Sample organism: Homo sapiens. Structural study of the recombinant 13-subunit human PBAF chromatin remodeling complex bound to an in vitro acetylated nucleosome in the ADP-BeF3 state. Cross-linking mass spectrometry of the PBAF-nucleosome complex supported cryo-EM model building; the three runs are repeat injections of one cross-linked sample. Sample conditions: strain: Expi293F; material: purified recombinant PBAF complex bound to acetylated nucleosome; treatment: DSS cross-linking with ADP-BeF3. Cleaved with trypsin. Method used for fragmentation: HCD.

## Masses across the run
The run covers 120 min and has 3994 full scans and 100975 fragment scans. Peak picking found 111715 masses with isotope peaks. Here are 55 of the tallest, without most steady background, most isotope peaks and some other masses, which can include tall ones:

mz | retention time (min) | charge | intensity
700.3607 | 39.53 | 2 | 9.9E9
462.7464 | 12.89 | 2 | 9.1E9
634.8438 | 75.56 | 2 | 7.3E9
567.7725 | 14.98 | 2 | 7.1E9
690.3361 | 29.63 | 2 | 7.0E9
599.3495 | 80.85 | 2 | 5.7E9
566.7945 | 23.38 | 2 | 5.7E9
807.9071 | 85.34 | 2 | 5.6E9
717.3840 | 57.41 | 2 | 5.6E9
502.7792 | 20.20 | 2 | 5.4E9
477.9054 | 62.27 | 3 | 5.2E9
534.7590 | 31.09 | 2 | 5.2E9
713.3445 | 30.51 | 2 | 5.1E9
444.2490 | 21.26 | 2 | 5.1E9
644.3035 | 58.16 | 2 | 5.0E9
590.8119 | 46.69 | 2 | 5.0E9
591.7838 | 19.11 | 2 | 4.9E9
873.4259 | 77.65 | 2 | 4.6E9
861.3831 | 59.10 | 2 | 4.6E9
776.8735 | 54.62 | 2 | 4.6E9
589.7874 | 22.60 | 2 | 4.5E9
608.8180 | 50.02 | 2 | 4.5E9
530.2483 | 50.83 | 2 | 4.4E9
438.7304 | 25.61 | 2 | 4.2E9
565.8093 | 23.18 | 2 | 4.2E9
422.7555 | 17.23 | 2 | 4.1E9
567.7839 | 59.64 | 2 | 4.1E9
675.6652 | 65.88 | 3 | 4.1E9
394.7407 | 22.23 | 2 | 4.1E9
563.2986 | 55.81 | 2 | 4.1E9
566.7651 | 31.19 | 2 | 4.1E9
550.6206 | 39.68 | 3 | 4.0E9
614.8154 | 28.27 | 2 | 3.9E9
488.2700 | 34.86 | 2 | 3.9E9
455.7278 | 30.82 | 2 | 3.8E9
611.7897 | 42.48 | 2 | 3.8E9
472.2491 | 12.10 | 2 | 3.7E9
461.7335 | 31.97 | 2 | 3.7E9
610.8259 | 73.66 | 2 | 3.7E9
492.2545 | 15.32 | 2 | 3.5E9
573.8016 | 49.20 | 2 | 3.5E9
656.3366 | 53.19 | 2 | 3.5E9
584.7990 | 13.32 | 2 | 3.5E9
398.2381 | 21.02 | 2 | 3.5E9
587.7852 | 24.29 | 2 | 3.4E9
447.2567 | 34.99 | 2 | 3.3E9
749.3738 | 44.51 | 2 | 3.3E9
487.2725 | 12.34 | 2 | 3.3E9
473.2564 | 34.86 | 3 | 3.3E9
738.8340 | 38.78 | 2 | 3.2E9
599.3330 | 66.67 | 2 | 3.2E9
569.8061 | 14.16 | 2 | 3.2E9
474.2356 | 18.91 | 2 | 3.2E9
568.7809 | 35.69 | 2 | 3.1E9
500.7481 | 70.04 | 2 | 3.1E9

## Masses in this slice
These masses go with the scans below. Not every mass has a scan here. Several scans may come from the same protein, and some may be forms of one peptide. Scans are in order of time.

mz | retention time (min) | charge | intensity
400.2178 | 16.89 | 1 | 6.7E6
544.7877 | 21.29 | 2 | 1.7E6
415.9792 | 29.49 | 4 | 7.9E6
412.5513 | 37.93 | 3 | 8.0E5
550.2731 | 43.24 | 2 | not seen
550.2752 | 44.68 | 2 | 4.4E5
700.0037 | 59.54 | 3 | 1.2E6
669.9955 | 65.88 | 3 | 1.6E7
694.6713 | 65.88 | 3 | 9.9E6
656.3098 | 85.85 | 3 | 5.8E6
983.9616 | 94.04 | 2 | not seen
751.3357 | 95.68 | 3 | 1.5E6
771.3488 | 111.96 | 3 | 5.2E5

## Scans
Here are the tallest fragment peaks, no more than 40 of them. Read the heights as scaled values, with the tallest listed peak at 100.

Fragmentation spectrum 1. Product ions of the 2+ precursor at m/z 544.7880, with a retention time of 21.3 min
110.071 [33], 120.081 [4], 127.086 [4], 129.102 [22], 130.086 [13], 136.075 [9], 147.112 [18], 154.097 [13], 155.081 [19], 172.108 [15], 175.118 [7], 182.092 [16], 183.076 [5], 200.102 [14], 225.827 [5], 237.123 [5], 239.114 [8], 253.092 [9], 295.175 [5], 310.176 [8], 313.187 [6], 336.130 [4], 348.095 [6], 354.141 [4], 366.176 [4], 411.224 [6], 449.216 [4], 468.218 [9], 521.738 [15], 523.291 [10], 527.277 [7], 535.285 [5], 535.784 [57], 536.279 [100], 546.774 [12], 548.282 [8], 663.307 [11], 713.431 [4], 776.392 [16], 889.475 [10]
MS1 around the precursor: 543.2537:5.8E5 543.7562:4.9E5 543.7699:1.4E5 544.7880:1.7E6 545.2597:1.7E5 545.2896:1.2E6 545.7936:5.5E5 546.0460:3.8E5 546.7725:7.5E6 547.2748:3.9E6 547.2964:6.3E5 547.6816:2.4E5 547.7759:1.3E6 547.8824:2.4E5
Likeliest peptide: QAILDHTYK
Match probability: 99%
Other contenders: -
Matched peaks:
110.071 [33] "immonium H", 120.081 [4] "n/a", 127.086 [4] "n/a", 129.102 [22] "y1-H2O", 130.086 [13] "y1-NH3", 136.075 [9] "immonium Y", 147.112 [18] "y1", 154.097 [13] "n/a", 155.081 [19] "n/a", 172.108 [15] "a2", 175.118 [7] "n/a", 182.092 [16] "b2-H2O", 183.076 [5] "b2-NH3", 200.102 [14] "b2", 225.827 [5] "n/a", 237.123 [5] "n/a", 239.114 [8] "int HT", 253.092 [9] "int DH", 295.175 [5] "b3-H2O", 310.176 [8] "y2", 313.187 [6] "b3", 336.130 [4] "int DHT-H2O", 348.095 [6] "n/a", 354.141 [4] "int DHT", 366.176 [4] "int LDH", 411.224 [6] "y3", 449.216 [4] "n/a", 468.218 [9] "n/a", 521.738 [15] "n/a", 523.291 [10] "b5-H2O", 527.277 [7] "n/a", 535.285 [5] "n/a", 535.784 [57] "prec-H2O(2+)", 536.279 [100] "prec-NH3(2+)", 546.774 [12] "n/a", 548.282 [8] "y4", 663.307 [11] "y5", 713.431 [4] "n/a", 776.392 [16] "y6", 889.475 [10] "y7"

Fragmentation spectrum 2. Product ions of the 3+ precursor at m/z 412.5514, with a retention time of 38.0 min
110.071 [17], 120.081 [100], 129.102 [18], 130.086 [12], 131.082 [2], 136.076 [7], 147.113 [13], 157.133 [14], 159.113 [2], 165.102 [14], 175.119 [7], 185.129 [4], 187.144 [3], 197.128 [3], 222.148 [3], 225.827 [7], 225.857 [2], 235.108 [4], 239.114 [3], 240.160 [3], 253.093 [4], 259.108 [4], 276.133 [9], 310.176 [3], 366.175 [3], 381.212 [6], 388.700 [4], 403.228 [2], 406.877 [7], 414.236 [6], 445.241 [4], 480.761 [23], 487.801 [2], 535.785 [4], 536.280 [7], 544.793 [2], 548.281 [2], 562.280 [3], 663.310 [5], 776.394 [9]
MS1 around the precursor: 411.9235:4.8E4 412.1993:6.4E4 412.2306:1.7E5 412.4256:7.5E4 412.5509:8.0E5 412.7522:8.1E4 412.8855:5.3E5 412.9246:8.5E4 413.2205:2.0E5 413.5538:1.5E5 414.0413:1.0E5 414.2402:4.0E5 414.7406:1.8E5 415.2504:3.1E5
Compared with scan 1, the neutral mass is about 147.07 Da heavier. The peaks in common include that scan's y1, y2, y4, y5 and y6.
Likeliest peptide: FQAILDHTYK
Match probability: 99%
Other contenders: -
Matched peaks:
110.071 [17] "immonium H", 120.081 [100] "immonium F", 129.102 [18] "y1-H2O", 130.086 [12] "y1-NH3", 131.082 [2] "n/a", 136.076 [7] "immonium Y", 147.113 [13] "y1", 157.133 [14] "int AI-CO", 159.113 [2] "n/a", 165.102 [14] "n/a", 175.119 [7] "n/a", 185.129 [4] "int AI", 187.144 [3] "n/a", 197.128 [3] "n/a", 222.148 [3] "n/a", 225.827 [7] "n/a", 225.857 [2] "n/a", 235.108 [4] "n/a", 239.114 [3] "int HT", 240.160 [3] "n/a", 253.093 [4] "int DH", 259.108 [4] "b2-NH3", 276.133 [9] "b2", 310.176 [3] "y2", 366.175 [3] "int LDH", 381.212 [6] "n/a", 388.700 [4] "y6(2+)", 403.228 [2] "n/a", 406.877 [7] "prec-NH3(3+)", 414.236 [6] "n/a", 445.241 [4] "y7(2+)", 480.761 [23] "y8(2+)", 487.801 [2] "n/a", 535.785 [4] "y9-H2O(2+)", 536.280 [7] "y9-NH3(2+)", 544.793 [2] "y9(2+)", 548.281 [2] "y4", 562.280 [3] "n/a", 663.310 [5] "y5", 776.394 [9] "y6"

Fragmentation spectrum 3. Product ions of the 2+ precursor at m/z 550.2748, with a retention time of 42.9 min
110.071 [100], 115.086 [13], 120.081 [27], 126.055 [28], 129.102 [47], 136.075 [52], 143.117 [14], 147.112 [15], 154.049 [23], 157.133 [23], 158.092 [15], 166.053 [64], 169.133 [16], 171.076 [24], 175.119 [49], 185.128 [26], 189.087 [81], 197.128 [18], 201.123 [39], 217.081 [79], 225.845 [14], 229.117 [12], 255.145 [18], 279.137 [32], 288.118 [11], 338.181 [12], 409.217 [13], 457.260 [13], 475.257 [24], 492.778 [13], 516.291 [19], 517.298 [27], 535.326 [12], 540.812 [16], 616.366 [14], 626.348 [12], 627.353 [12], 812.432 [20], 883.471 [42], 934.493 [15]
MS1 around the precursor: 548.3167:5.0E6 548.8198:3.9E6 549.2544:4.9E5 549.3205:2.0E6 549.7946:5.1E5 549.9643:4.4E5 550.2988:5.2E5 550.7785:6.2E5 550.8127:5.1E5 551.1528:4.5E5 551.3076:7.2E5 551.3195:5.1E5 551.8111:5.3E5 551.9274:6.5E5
Likeliest peptide: SEASLHPVLM(+15.99)
Match probability: 99%
Other contenders: -
Matched peaks:
110.071 [100] "immonium H", 115.086 [13] "n/a", 120.081 [27] "n/a", 126.055 [28] "n/a", 129.102 [47] "n/a", 136.075 [52] "n/a", 143.117 [14] "n/a", 147.112 [15] "n/a", 154.049 [23] "n/a", 157.133 [23] "n/a", 158.092 [15] "n/a", 166.053 [64] "y1", 169.133 [16] "int PV-CO", 171.076 [24] "n/a", 175.119 [49] "n/a", 185.128 [26] "n/a", 189.087 [81] "a2", 197.128 [18] "int PV", 201.123 [39] "int SL", 217.081 [79] "b2", 225.845 [14] "n/a", 229.117 [12] "n/a", 255.145 [18] "n/a", 279.137 [32] "y2", 288.118 [11] "b3", 338.181 [12] "int SLH", 409.217 [13] "int ASLH", 457.260 [13] "n/a", 475.257 [24] "y4", 492.778 [13] "n/a", 516.291 [19] "n/a", 517.298 [27] "n/a", 535.326 [12] "n/a", 540.812 [16] "n/a", 616.366 [14] "n/a", 626.348 [12] "n/a", 627.353 [12] "n/a", 812.432 [20] "y7", 883.471 [42] "y8", 934.493 [15] "b9"

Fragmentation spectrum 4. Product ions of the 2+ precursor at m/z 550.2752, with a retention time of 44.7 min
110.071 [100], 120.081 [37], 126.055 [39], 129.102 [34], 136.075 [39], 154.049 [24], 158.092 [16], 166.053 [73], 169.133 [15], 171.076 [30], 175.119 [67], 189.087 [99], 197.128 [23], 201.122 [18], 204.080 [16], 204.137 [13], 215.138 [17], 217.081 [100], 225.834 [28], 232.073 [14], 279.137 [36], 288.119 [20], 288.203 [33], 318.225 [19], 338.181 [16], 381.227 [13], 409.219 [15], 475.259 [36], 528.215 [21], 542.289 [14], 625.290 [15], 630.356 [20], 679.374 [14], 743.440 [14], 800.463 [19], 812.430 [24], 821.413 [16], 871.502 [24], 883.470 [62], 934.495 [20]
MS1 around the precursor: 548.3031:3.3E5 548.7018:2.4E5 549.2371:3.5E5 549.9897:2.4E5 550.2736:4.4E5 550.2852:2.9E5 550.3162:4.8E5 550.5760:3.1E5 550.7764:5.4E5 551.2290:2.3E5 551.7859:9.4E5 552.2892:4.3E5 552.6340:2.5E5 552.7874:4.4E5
Same precursor as scan 3, but 2 min later. Recurring here: that scan's b2, b3, b9, y1, y2, y4, y7 and y8.
Likeliest peptide: SEASLHPVLM(+15.99)
Match probability: 99%
Other contenders: -
Matched peaks:
110.071 [100] "immonium H", 120.081 [37] "n/a", 126.055 [39] "n/a", 129.102 [34] "n/a", 136.075 [39] "n/a", 154.049 [24] "n/a", 158.092 [16] "n/a", 166.053 [73] "y1", 169.133 [15] "int PV-CO", 171.076 [30] "n/a", 175.119 [67] "n/a", 189.087 [99] "a2", 197.128 [23] "int PV", 201.122 [18] "int SL", 204.080 [16] "n/a", 204.137 [13] "n/a", 215.138 [17] "y2-CH4SO", 217.081 [100] "b2", 225.834 [28] "n/a", 232.073 [14] "n/a", 279.137 [36] "y2", 288.119 [20] "b3", 288.203 [33] "n/a", 318.225 [19] "n/a", 338.181 [16] "int SLH", 381.227 [13] "n/a", 409.219 [15] "int ASLH", 475.259 [36] "y4", 528.215 [21] "n/a", 542.289 [14] "n/a", 625.290 [15] "b6", 630.356 [20] "n/a", 679.374 [14] "n/a", 743.440 [14] "n/a", 800.463 [19] "n/a", 812.430 [24] "y7", 821.413 [16] "b8", 871.502 [24] "n/a", 883.470 [62] "y8", 934.495 [20] "b9"

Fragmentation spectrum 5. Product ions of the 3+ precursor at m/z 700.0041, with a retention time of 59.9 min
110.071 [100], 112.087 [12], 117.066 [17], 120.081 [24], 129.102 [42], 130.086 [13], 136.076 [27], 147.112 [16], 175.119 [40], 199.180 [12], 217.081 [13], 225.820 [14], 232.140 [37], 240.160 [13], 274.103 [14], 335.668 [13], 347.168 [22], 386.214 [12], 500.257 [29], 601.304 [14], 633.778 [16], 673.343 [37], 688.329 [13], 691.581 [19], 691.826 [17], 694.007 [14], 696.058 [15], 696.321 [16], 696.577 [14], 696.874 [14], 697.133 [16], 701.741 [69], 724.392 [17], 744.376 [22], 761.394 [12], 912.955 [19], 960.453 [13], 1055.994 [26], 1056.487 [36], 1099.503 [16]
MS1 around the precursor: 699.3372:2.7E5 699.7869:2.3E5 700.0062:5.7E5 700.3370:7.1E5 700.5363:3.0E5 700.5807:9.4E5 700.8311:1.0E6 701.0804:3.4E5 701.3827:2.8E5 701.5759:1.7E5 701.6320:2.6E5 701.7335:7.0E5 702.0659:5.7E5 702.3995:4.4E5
Likeliest peptide: (+57.02)-SEASLHPVLM(+15.99)SEAPWNTR
Match probability: 30%
Other contenders: SE(+57.02)ASLHPVLM(+15.99)SEAPWNTR (5%)
These differ only in where the modification sits.
Matched peaks, taking the likeliest candidate:
110.071 [100] "immonium H", 112.087 [12] "immonium R-NH3", 117.066 [17] "a1", 120.081 [24] "n/a", 129.102 [42] "n/a", 130.086 [13] "n/a", 136.076 [27] "n/a", 147.112 [16] "n/a", 175.119 [40] "y1", 199.180 [12] "n/a", 217.081 [13] "n/a", 225.820 [14] "n/a", 232.140 [37] "n/a", 240.160 [13] "n/a", 274.103 [14] "b2", 335.668 [13] "n/a", 347.168 [22] "n/a", 386.214 [12] "n/a", 500.257 [29] "n/a", 601.304 [14] "n/a", 633.778 [16] "n/a", 673.343 [37] "y5", 688.329 [13] "n/a", 691.581 [19] "n/a", 691.826 [17] "n/a", 694.007 [14] "prec-H2O(3+)", 696.058 [15] "n/a", 696.321 [16] "n/a", 696.577 [14] "n/a", 696.874 [14] "n/a", 697.133 [16] "n/a", 701.741 [69] "n/a", 724.392 [17] "n/a", 744.376 [22] "y6", 761.394 [12] "n/a", 912.955 [19] "y16(2+)", 960.453 [13] "y8", 1055.994 [26] "n/a", 1056.487 [36] "n/a", 1099.503 [16] "n/a"

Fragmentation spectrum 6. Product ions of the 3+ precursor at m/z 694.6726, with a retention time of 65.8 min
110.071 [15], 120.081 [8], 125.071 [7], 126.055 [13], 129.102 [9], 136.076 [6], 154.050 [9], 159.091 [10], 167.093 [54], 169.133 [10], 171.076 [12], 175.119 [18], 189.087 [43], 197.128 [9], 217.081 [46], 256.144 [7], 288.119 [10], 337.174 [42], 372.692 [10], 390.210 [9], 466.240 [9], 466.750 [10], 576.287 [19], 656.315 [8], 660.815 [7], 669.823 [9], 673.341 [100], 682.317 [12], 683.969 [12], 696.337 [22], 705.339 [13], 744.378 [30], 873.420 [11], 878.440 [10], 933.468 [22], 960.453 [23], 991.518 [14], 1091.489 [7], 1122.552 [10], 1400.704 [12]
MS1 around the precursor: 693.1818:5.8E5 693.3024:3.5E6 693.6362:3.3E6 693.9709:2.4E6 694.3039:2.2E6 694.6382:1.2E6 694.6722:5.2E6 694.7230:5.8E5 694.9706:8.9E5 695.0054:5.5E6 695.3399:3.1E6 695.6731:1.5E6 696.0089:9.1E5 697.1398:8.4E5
Likeliest peptide: SEASLH(+57.02)PVLMSEAPWNTR
Match probability: 70%
Other contenders: -
Matched peaks:
110.071 [15] "immonium H", 120.081 [8] "n/a", 125.071 [7] "n/a", 126.055 [13] "n/a", 129.102 [9] "n/a", 136.076 [6] "n/a", 154.050 [9] "n/a", 159.091 [10] "immonium W", 167.093 [54] "n/a", 169.133 [10] "int PV-CO", 171.076 [12] "n/a", 175.119 [18] "y1", 189.087 [43] "a2", 197.128 [9] "int PV", 217.081 [46] "b2", 256.144 [7] "n/a", 288.119 [10] "b3", 337.174 [42] "y5(2+)", 372.692 [10] "y6(2+)", 390.210 [9] "y3", 466.240 [9] "int ASLH(+57.02)", 466.750 [10] "n/a", 576.287 [19] "y4", 656.315 [8] "y5-NH3", 660.815 [7] "b12-H2O(2+)", 669.823 [9] "b12(2+)", 673.341 [100] "y5", 682.317 [12] "b6", 683.969 [12] "n/a", 696.337 [22] "b13-H2O(2+)", 705.339 [13] "b13(2+)", 744.378 [30] "y6", 873.420 [11] "y7", 878.440 [10] "b8", 933.468 [22] "y16(2+)", 960.453 [23] "y8", 991.518 [14] "b9", 1091.489 [7] "y9", 1122.552 [10] "b10", 1400.704 [12] "y12"

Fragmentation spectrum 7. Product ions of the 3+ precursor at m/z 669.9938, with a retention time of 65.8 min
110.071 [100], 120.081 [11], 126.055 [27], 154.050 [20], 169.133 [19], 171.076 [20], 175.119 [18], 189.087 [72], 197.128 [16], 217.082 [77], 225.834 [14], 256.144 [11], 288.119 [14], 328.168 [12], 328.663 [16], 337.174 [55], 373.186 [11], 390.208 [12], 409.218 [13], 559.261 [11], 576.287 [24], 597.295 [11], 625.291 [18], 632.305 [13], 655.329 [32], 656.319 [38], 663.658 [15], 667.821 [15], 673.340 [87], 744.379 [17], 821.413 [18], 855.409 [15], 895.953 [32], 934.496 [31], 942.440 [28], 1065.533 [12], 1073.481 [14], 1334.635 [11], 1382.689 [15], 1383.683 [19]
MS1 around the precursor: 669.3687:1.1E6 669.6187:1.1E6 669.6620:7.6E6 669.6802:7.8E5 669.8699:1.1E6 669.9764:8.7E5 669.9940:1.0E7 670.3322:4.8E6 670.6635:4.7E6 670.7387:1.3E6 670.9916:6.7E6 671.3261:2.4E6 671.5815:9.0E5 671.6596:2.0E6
Likeliest peptide: none found

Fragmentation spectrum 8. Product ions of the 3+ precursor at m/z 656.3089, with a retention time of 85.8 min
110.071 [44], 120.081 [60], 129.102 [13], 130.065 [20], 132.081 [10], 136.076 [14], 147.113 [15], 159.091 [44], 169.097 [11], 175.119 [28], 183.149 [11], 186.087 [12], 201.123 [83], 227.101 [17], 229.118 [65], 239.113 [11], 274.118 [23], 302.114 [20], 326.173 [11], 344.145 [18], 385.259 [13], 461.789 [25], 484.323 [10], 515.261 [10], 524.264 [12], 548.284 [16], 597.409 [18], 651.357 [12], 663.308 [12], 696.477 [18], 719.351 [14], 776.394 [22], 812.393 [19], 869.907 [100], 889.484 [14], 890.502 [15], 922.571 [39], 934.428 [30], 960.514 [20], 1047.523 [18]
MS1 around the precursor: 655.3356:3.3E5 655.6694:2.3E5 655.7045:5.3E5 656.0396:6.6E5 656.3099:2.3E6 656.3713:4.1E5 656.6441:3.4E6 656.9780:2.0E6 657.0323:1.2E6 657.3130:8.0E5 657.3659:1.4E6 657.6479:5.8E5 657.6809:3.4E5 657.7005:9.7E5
Against scan 2, the neutral mass is about 731.27 Da heavier. The peaks in common include scan 2's y1, y4, y5 and y6.
Likeliest peptide: VEDWDSFQAILDHTYK
Match probability: 99%
Other contenders: -
Matched peaks:
110.071 [44] "immonium H", 120.081 [60] "immonium F", 129.102 [13] "y1-H2O", 130.065 [20] "n/a", 132.081 [10] "n/a", 136.076 [14] "immonium Y", 147.113 [15] "y1", 159.091 [44] "immonium W", 169.097 [11] "n/a", 175.119 [28] "n/a", 183.149 [11] "n/a", 186.087 [12] "n/a", 201.123 [83] "a2", 227.101 [17] "n/a", 229.118 [65] "b2", 239.113 [11] "int HT", 274.118 [23] "int DW-CO", 302.114 [20] "int DW", 326.173 [11] "n/a", 344.145 [18] "b3", 385.259 [13] "n/a", 461.789 [25] "n/a", 484.323 [10] "n/a", 515.261 [10] "n/a", 524.264 [12] "n/a", 548.284 [16] "y4", 597.409 [18] "n/a", 651.357 [12] "n/a", 663.308 [12] "y5", 696.477 [18] "n/a", 719.351 [14] "y12(2+)", 776.394 [22] "y6", 812.393 [19] "y13(2+)", 869.907 [100] "y14(2+)", 889.484 [14] "y7", 890.502 [15] "n/a", 922.571 [39] "n/a", 934.428 [30] "y15(2+)", 960.514 [20] "y8", 1047.523 [18] "n/a"

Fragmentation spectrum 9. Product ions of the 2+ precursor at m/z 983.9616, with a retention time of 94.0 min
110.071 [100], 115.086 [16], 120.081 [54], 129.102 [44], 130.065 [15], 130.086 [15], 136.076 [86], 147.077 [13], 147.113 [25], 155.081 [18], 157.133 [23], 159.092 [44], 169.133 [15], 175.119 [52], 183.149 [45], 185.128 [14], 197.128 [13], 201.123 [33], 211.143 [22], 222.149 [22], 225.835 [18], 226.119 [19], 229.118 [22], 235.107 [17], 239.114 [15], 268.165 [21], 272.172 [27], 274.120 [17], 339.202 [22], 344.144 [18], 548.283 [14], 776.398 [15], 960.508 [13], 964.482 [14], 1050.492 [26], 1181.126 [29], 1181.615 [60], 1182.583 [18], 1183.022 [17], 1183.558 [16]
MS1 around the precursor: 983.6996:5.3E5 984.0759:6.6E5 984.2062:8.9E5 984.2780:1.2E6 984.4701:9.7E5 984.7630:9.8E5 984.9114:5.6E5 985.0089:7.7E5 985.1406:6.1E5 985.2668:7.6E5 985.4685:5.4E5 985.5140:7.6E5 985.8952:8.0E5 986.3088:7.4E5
The same neutral mass as scan 8, in a different charge state, but 8 min later. Recurring here: that scan's b2, b3, y1, y4, y6 and y8.
Likeliest peptide: VEDWDSFQAILDHTYK
Match probability: 80%
Other contenders: -
Matched peaks:
110.071 [100] "immonium H", 115.086 [16] "n/a", 120.081 [54] "immonium F", 129.102 [44] "y1-H2O", 130.065 [15] "n/a", 130.086 [15] "y1-NH3", 136.076 [86] "immonium Y", 147.077 [13] "n/a", 147.113 [25] "y1", 155.081 [18] "n/a", 157.133 [23] "int AI-CO", 159.092 [44] "immonium W", 169.133 [15] "n/a", 175.119 [52] "n/a", 183.149 [45] "n/a", 185.128 [14] "int AI", 197.128 [13] "n/a", 201.123 [33] "a2", 211.143 [22] "n/a", 222.149 [22] "n/a", 225.835 [18] "n/a", 226.119 [19] "n/a", 229.118 [22] "b2", 235.107 [17] "int SF", 239.114 [15] "int HT", 268.165 [21] "n/a", 272.172 [27] "n/a", 274.120 [17] "n/a", 339.202 [22] "n/a", 344.144 [18] "b3", 548.283 [14] "y4", 776.398 [15] "y6", 960.508 [13] "y8", 964.482 [14] "n/a", 1050.492 [26] "n/a", 1181.126 [29] "n/a", 1181.615 [60] "n/a", 1182.583 [18] "n/a", 1183.022 [17] "n/a", 1183.558 [16] "n/a"

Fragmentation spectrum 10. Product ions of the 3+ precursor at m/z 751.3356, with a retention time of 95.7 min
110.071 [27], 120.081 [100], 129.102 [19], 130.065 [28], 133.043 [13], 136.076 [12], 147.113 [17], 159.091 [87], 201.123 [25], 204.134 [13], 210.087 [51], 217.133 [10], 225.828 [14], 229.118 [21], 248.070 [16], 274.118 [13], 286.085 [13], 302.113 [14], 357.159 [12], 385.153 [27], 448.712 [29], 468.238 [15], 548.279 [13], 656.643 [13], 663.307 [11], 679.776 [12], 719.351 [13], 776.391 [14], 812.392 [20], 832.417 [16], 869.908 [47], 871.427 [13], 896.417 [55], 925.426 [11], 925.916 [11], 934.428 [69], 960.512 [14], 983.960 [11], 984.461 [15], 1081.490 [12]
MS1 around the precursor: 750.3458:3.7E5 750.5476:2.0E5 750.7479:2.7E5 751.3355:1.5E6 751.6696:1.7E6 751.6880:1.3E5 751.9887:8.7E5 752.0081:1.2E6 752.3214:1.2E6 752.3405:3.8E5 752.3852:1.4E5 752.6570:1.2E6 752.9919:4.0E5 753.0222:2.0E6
Relative to scan 8, the neutral mass is about 285.08 Da heavier. The peaks in common include scan 8's y4, y5, y6, y8, y12(2+), y13(2+), y14(2+) and y15(2+).
Likeliest peptide: N(-17.03)GMVEDWDSFQAILDHTYK
Match probability: 70%
Other contenders: -
Matched peaks:
110.071 [27] "immonium H", 120.081 [100] "immonium F", 129.102 [19] "y1-H2O", 130.065 [28] "n/a", 133.043 [13] "n/a", 136.076 [12] "immonium Y", 147.113 [17] "y1", 159.091 [87] "immonium W", 201.123 [25] "int VE-CO", 204.134 [13] "n/a", 210.087 [51] "n/a", 217.133 [10] "n/a", 225.828 [14] "n/a", 229.118 [21] "int VE", 248.070 [16] "n/a", 274.118 [13] "int DW-CO", 286.085 [13] "b3", 302.113 [14] "int DW", 357.159 [12] "a4", 385.153 [27] "b4", 448.712 [29] "n/a", 468.238 [15] "n/a", 548.279 [13] "y4", 656.643 [13] "n/a", 663.307 [11] "y5", 679.776 [12] "n/a", 719.351 [13] "y12(2+)", 776.391 [14] "y6", 812.392 [20] "y13(2+)", 832.417 [16] "n/a", 869.908 [47] "y14(2+)", 871.427 [13] "n/a", 896.417 [55] "n/a", 925.426 [11] "y15-H2O(2+)", 925.916 [11] "y15-NH3(2+)", 934.428 [69] "y15(2+)", 960.512 [14] "y8", 983.960 [11] "y16(2+)", 984.461 [15] "y16(2+) isotope", 1081.490 [12] "n/a"

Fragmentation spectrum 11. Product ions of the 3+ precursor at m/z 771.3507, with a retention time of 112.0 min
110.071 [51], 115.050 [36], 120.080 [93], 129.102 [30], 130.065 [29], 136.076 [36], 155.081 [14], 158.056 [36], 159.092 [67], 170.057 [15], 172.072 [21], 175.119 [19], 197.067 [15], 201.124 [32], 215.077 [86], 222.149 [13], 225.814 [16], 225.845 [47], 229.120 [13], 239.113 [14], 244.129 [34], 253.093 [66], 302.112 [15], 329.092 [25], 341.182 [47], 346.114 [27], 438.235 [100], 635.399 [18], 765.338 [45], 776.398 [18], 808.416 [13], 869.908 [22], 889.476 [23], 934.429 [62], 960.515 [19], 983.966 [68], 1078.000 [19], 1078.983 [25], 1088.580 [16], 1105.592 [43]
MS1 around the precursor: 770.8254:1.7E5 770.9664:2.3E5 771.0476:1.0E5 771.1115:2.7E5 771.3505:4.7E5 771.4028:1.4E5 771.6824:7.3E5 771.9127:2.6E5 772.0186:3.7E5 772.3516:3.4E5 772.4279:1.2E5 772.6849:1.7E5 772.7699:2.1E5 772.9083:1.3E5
Relative to scan 8, this peptide measures about 345.13 Da heavier. The peaks in common include scan 8's y6, y7, y8, y14(2+) and y15(2+).
Likeliest peptide: (+43.01)-NGMVEDWDSFQAILDHTYK
Match probability: 75%
Other contenders: -
Matched peaks:
110.071 [51] "immonium H", 115.050 [36] "n/a", 120.080 [93] "immonium F", 129.102 [30] "y1-H2O", 130.065 [29] "n/a", 136.076 [36] "immonium Y", 155.081 [14] "n/a", 158.056 [36] "b1", 159.092 [67] "immonium W", 170.057 [15] "n/a", 172.072 [21] "n/a", 175.119 [19] "n/a", 197.067 [15] "b2-H2O", 201.124 [32] "int VE-CO", 215.077 [86] "b2", 222.149 [13] "n/a", 225.814 [16] "n/a", 225.845 [47] "n/a", 229.120 [13] "int VE", 239.113 [14] "int HT", 244.129 [34] "n/a", 253.093 [66] "int DH", 302.112 [15] "int DW", 329.092 [25] "b3-NH3", 341.182 [47] "n/a", 346.114 [27] "b3", 438.235 [100] "n/a", 635.399 [18] "n/a", 765.338 [45] "prec-H2O(3+)", 776.398 [18] "y6", 808.416 [13] "n/a", 869.908 [22] "y14(2+)", 889.476 [23] "y7", 934.429 [62] "y15(2+)", 960.515 [19] "y8", 983.966 [68] "y16(2+)", 1078.000 [19] "y18(2+)", 1078.983 [25] "n/a", 1088.580 [16] "y9", 1105.592 [43] "n/a"

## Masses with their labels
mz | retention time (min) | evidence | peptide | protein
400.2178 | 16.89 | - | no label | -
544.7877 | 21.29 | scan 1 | QAILDHTYK | ACTL6A
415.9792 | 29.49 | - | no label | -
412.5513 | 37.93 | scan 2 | FQAILDHTYK | ACTL6A
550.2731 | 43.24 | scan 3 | SEASLHPVLM(+15.99) | ACTL6A
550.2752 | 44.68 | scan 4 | SEASLHPVLM(+15.99) | ACTL6A
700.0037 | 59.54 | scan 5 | (+57.02)-SEASLHPVLM(+15.99)SEAPWNTR (only a guess) | ACTL6A, if the peptide is right
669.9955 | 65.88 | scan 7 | no label | -
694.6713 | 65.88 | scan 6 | SEASLH(+57.02)PVLMSEAPWNTR (uncertain) | ACTL6A, if the peptide is right
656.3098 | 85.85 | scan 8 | VEDWDSFQAILDHTYK | ACTL6A
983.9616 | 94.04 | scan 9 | VEDWDSFQAILDHTYK (uncertain) | ACTL6A, if the peptide is right
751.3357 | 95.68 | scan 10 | N(-17.03)GMVEDWDSFQAILDHTYK (uncertain) | ACTL6A, if the peptide is right
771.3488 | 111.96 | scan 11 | (+43.01)-NGMVEDWDSFQAILDHTYK (uncertain) | ACTL6A, if the peptide is right

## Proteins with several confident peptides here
- Scans 1, 2, 3, 4 and 8: 4 peptides of Actin-like protein 6A (ACTL6A, O96019). These scans cover residues 93-108 and 113-122 of its 429 residues. Scans 5, 6, 9, 10 and 11 may belong here too.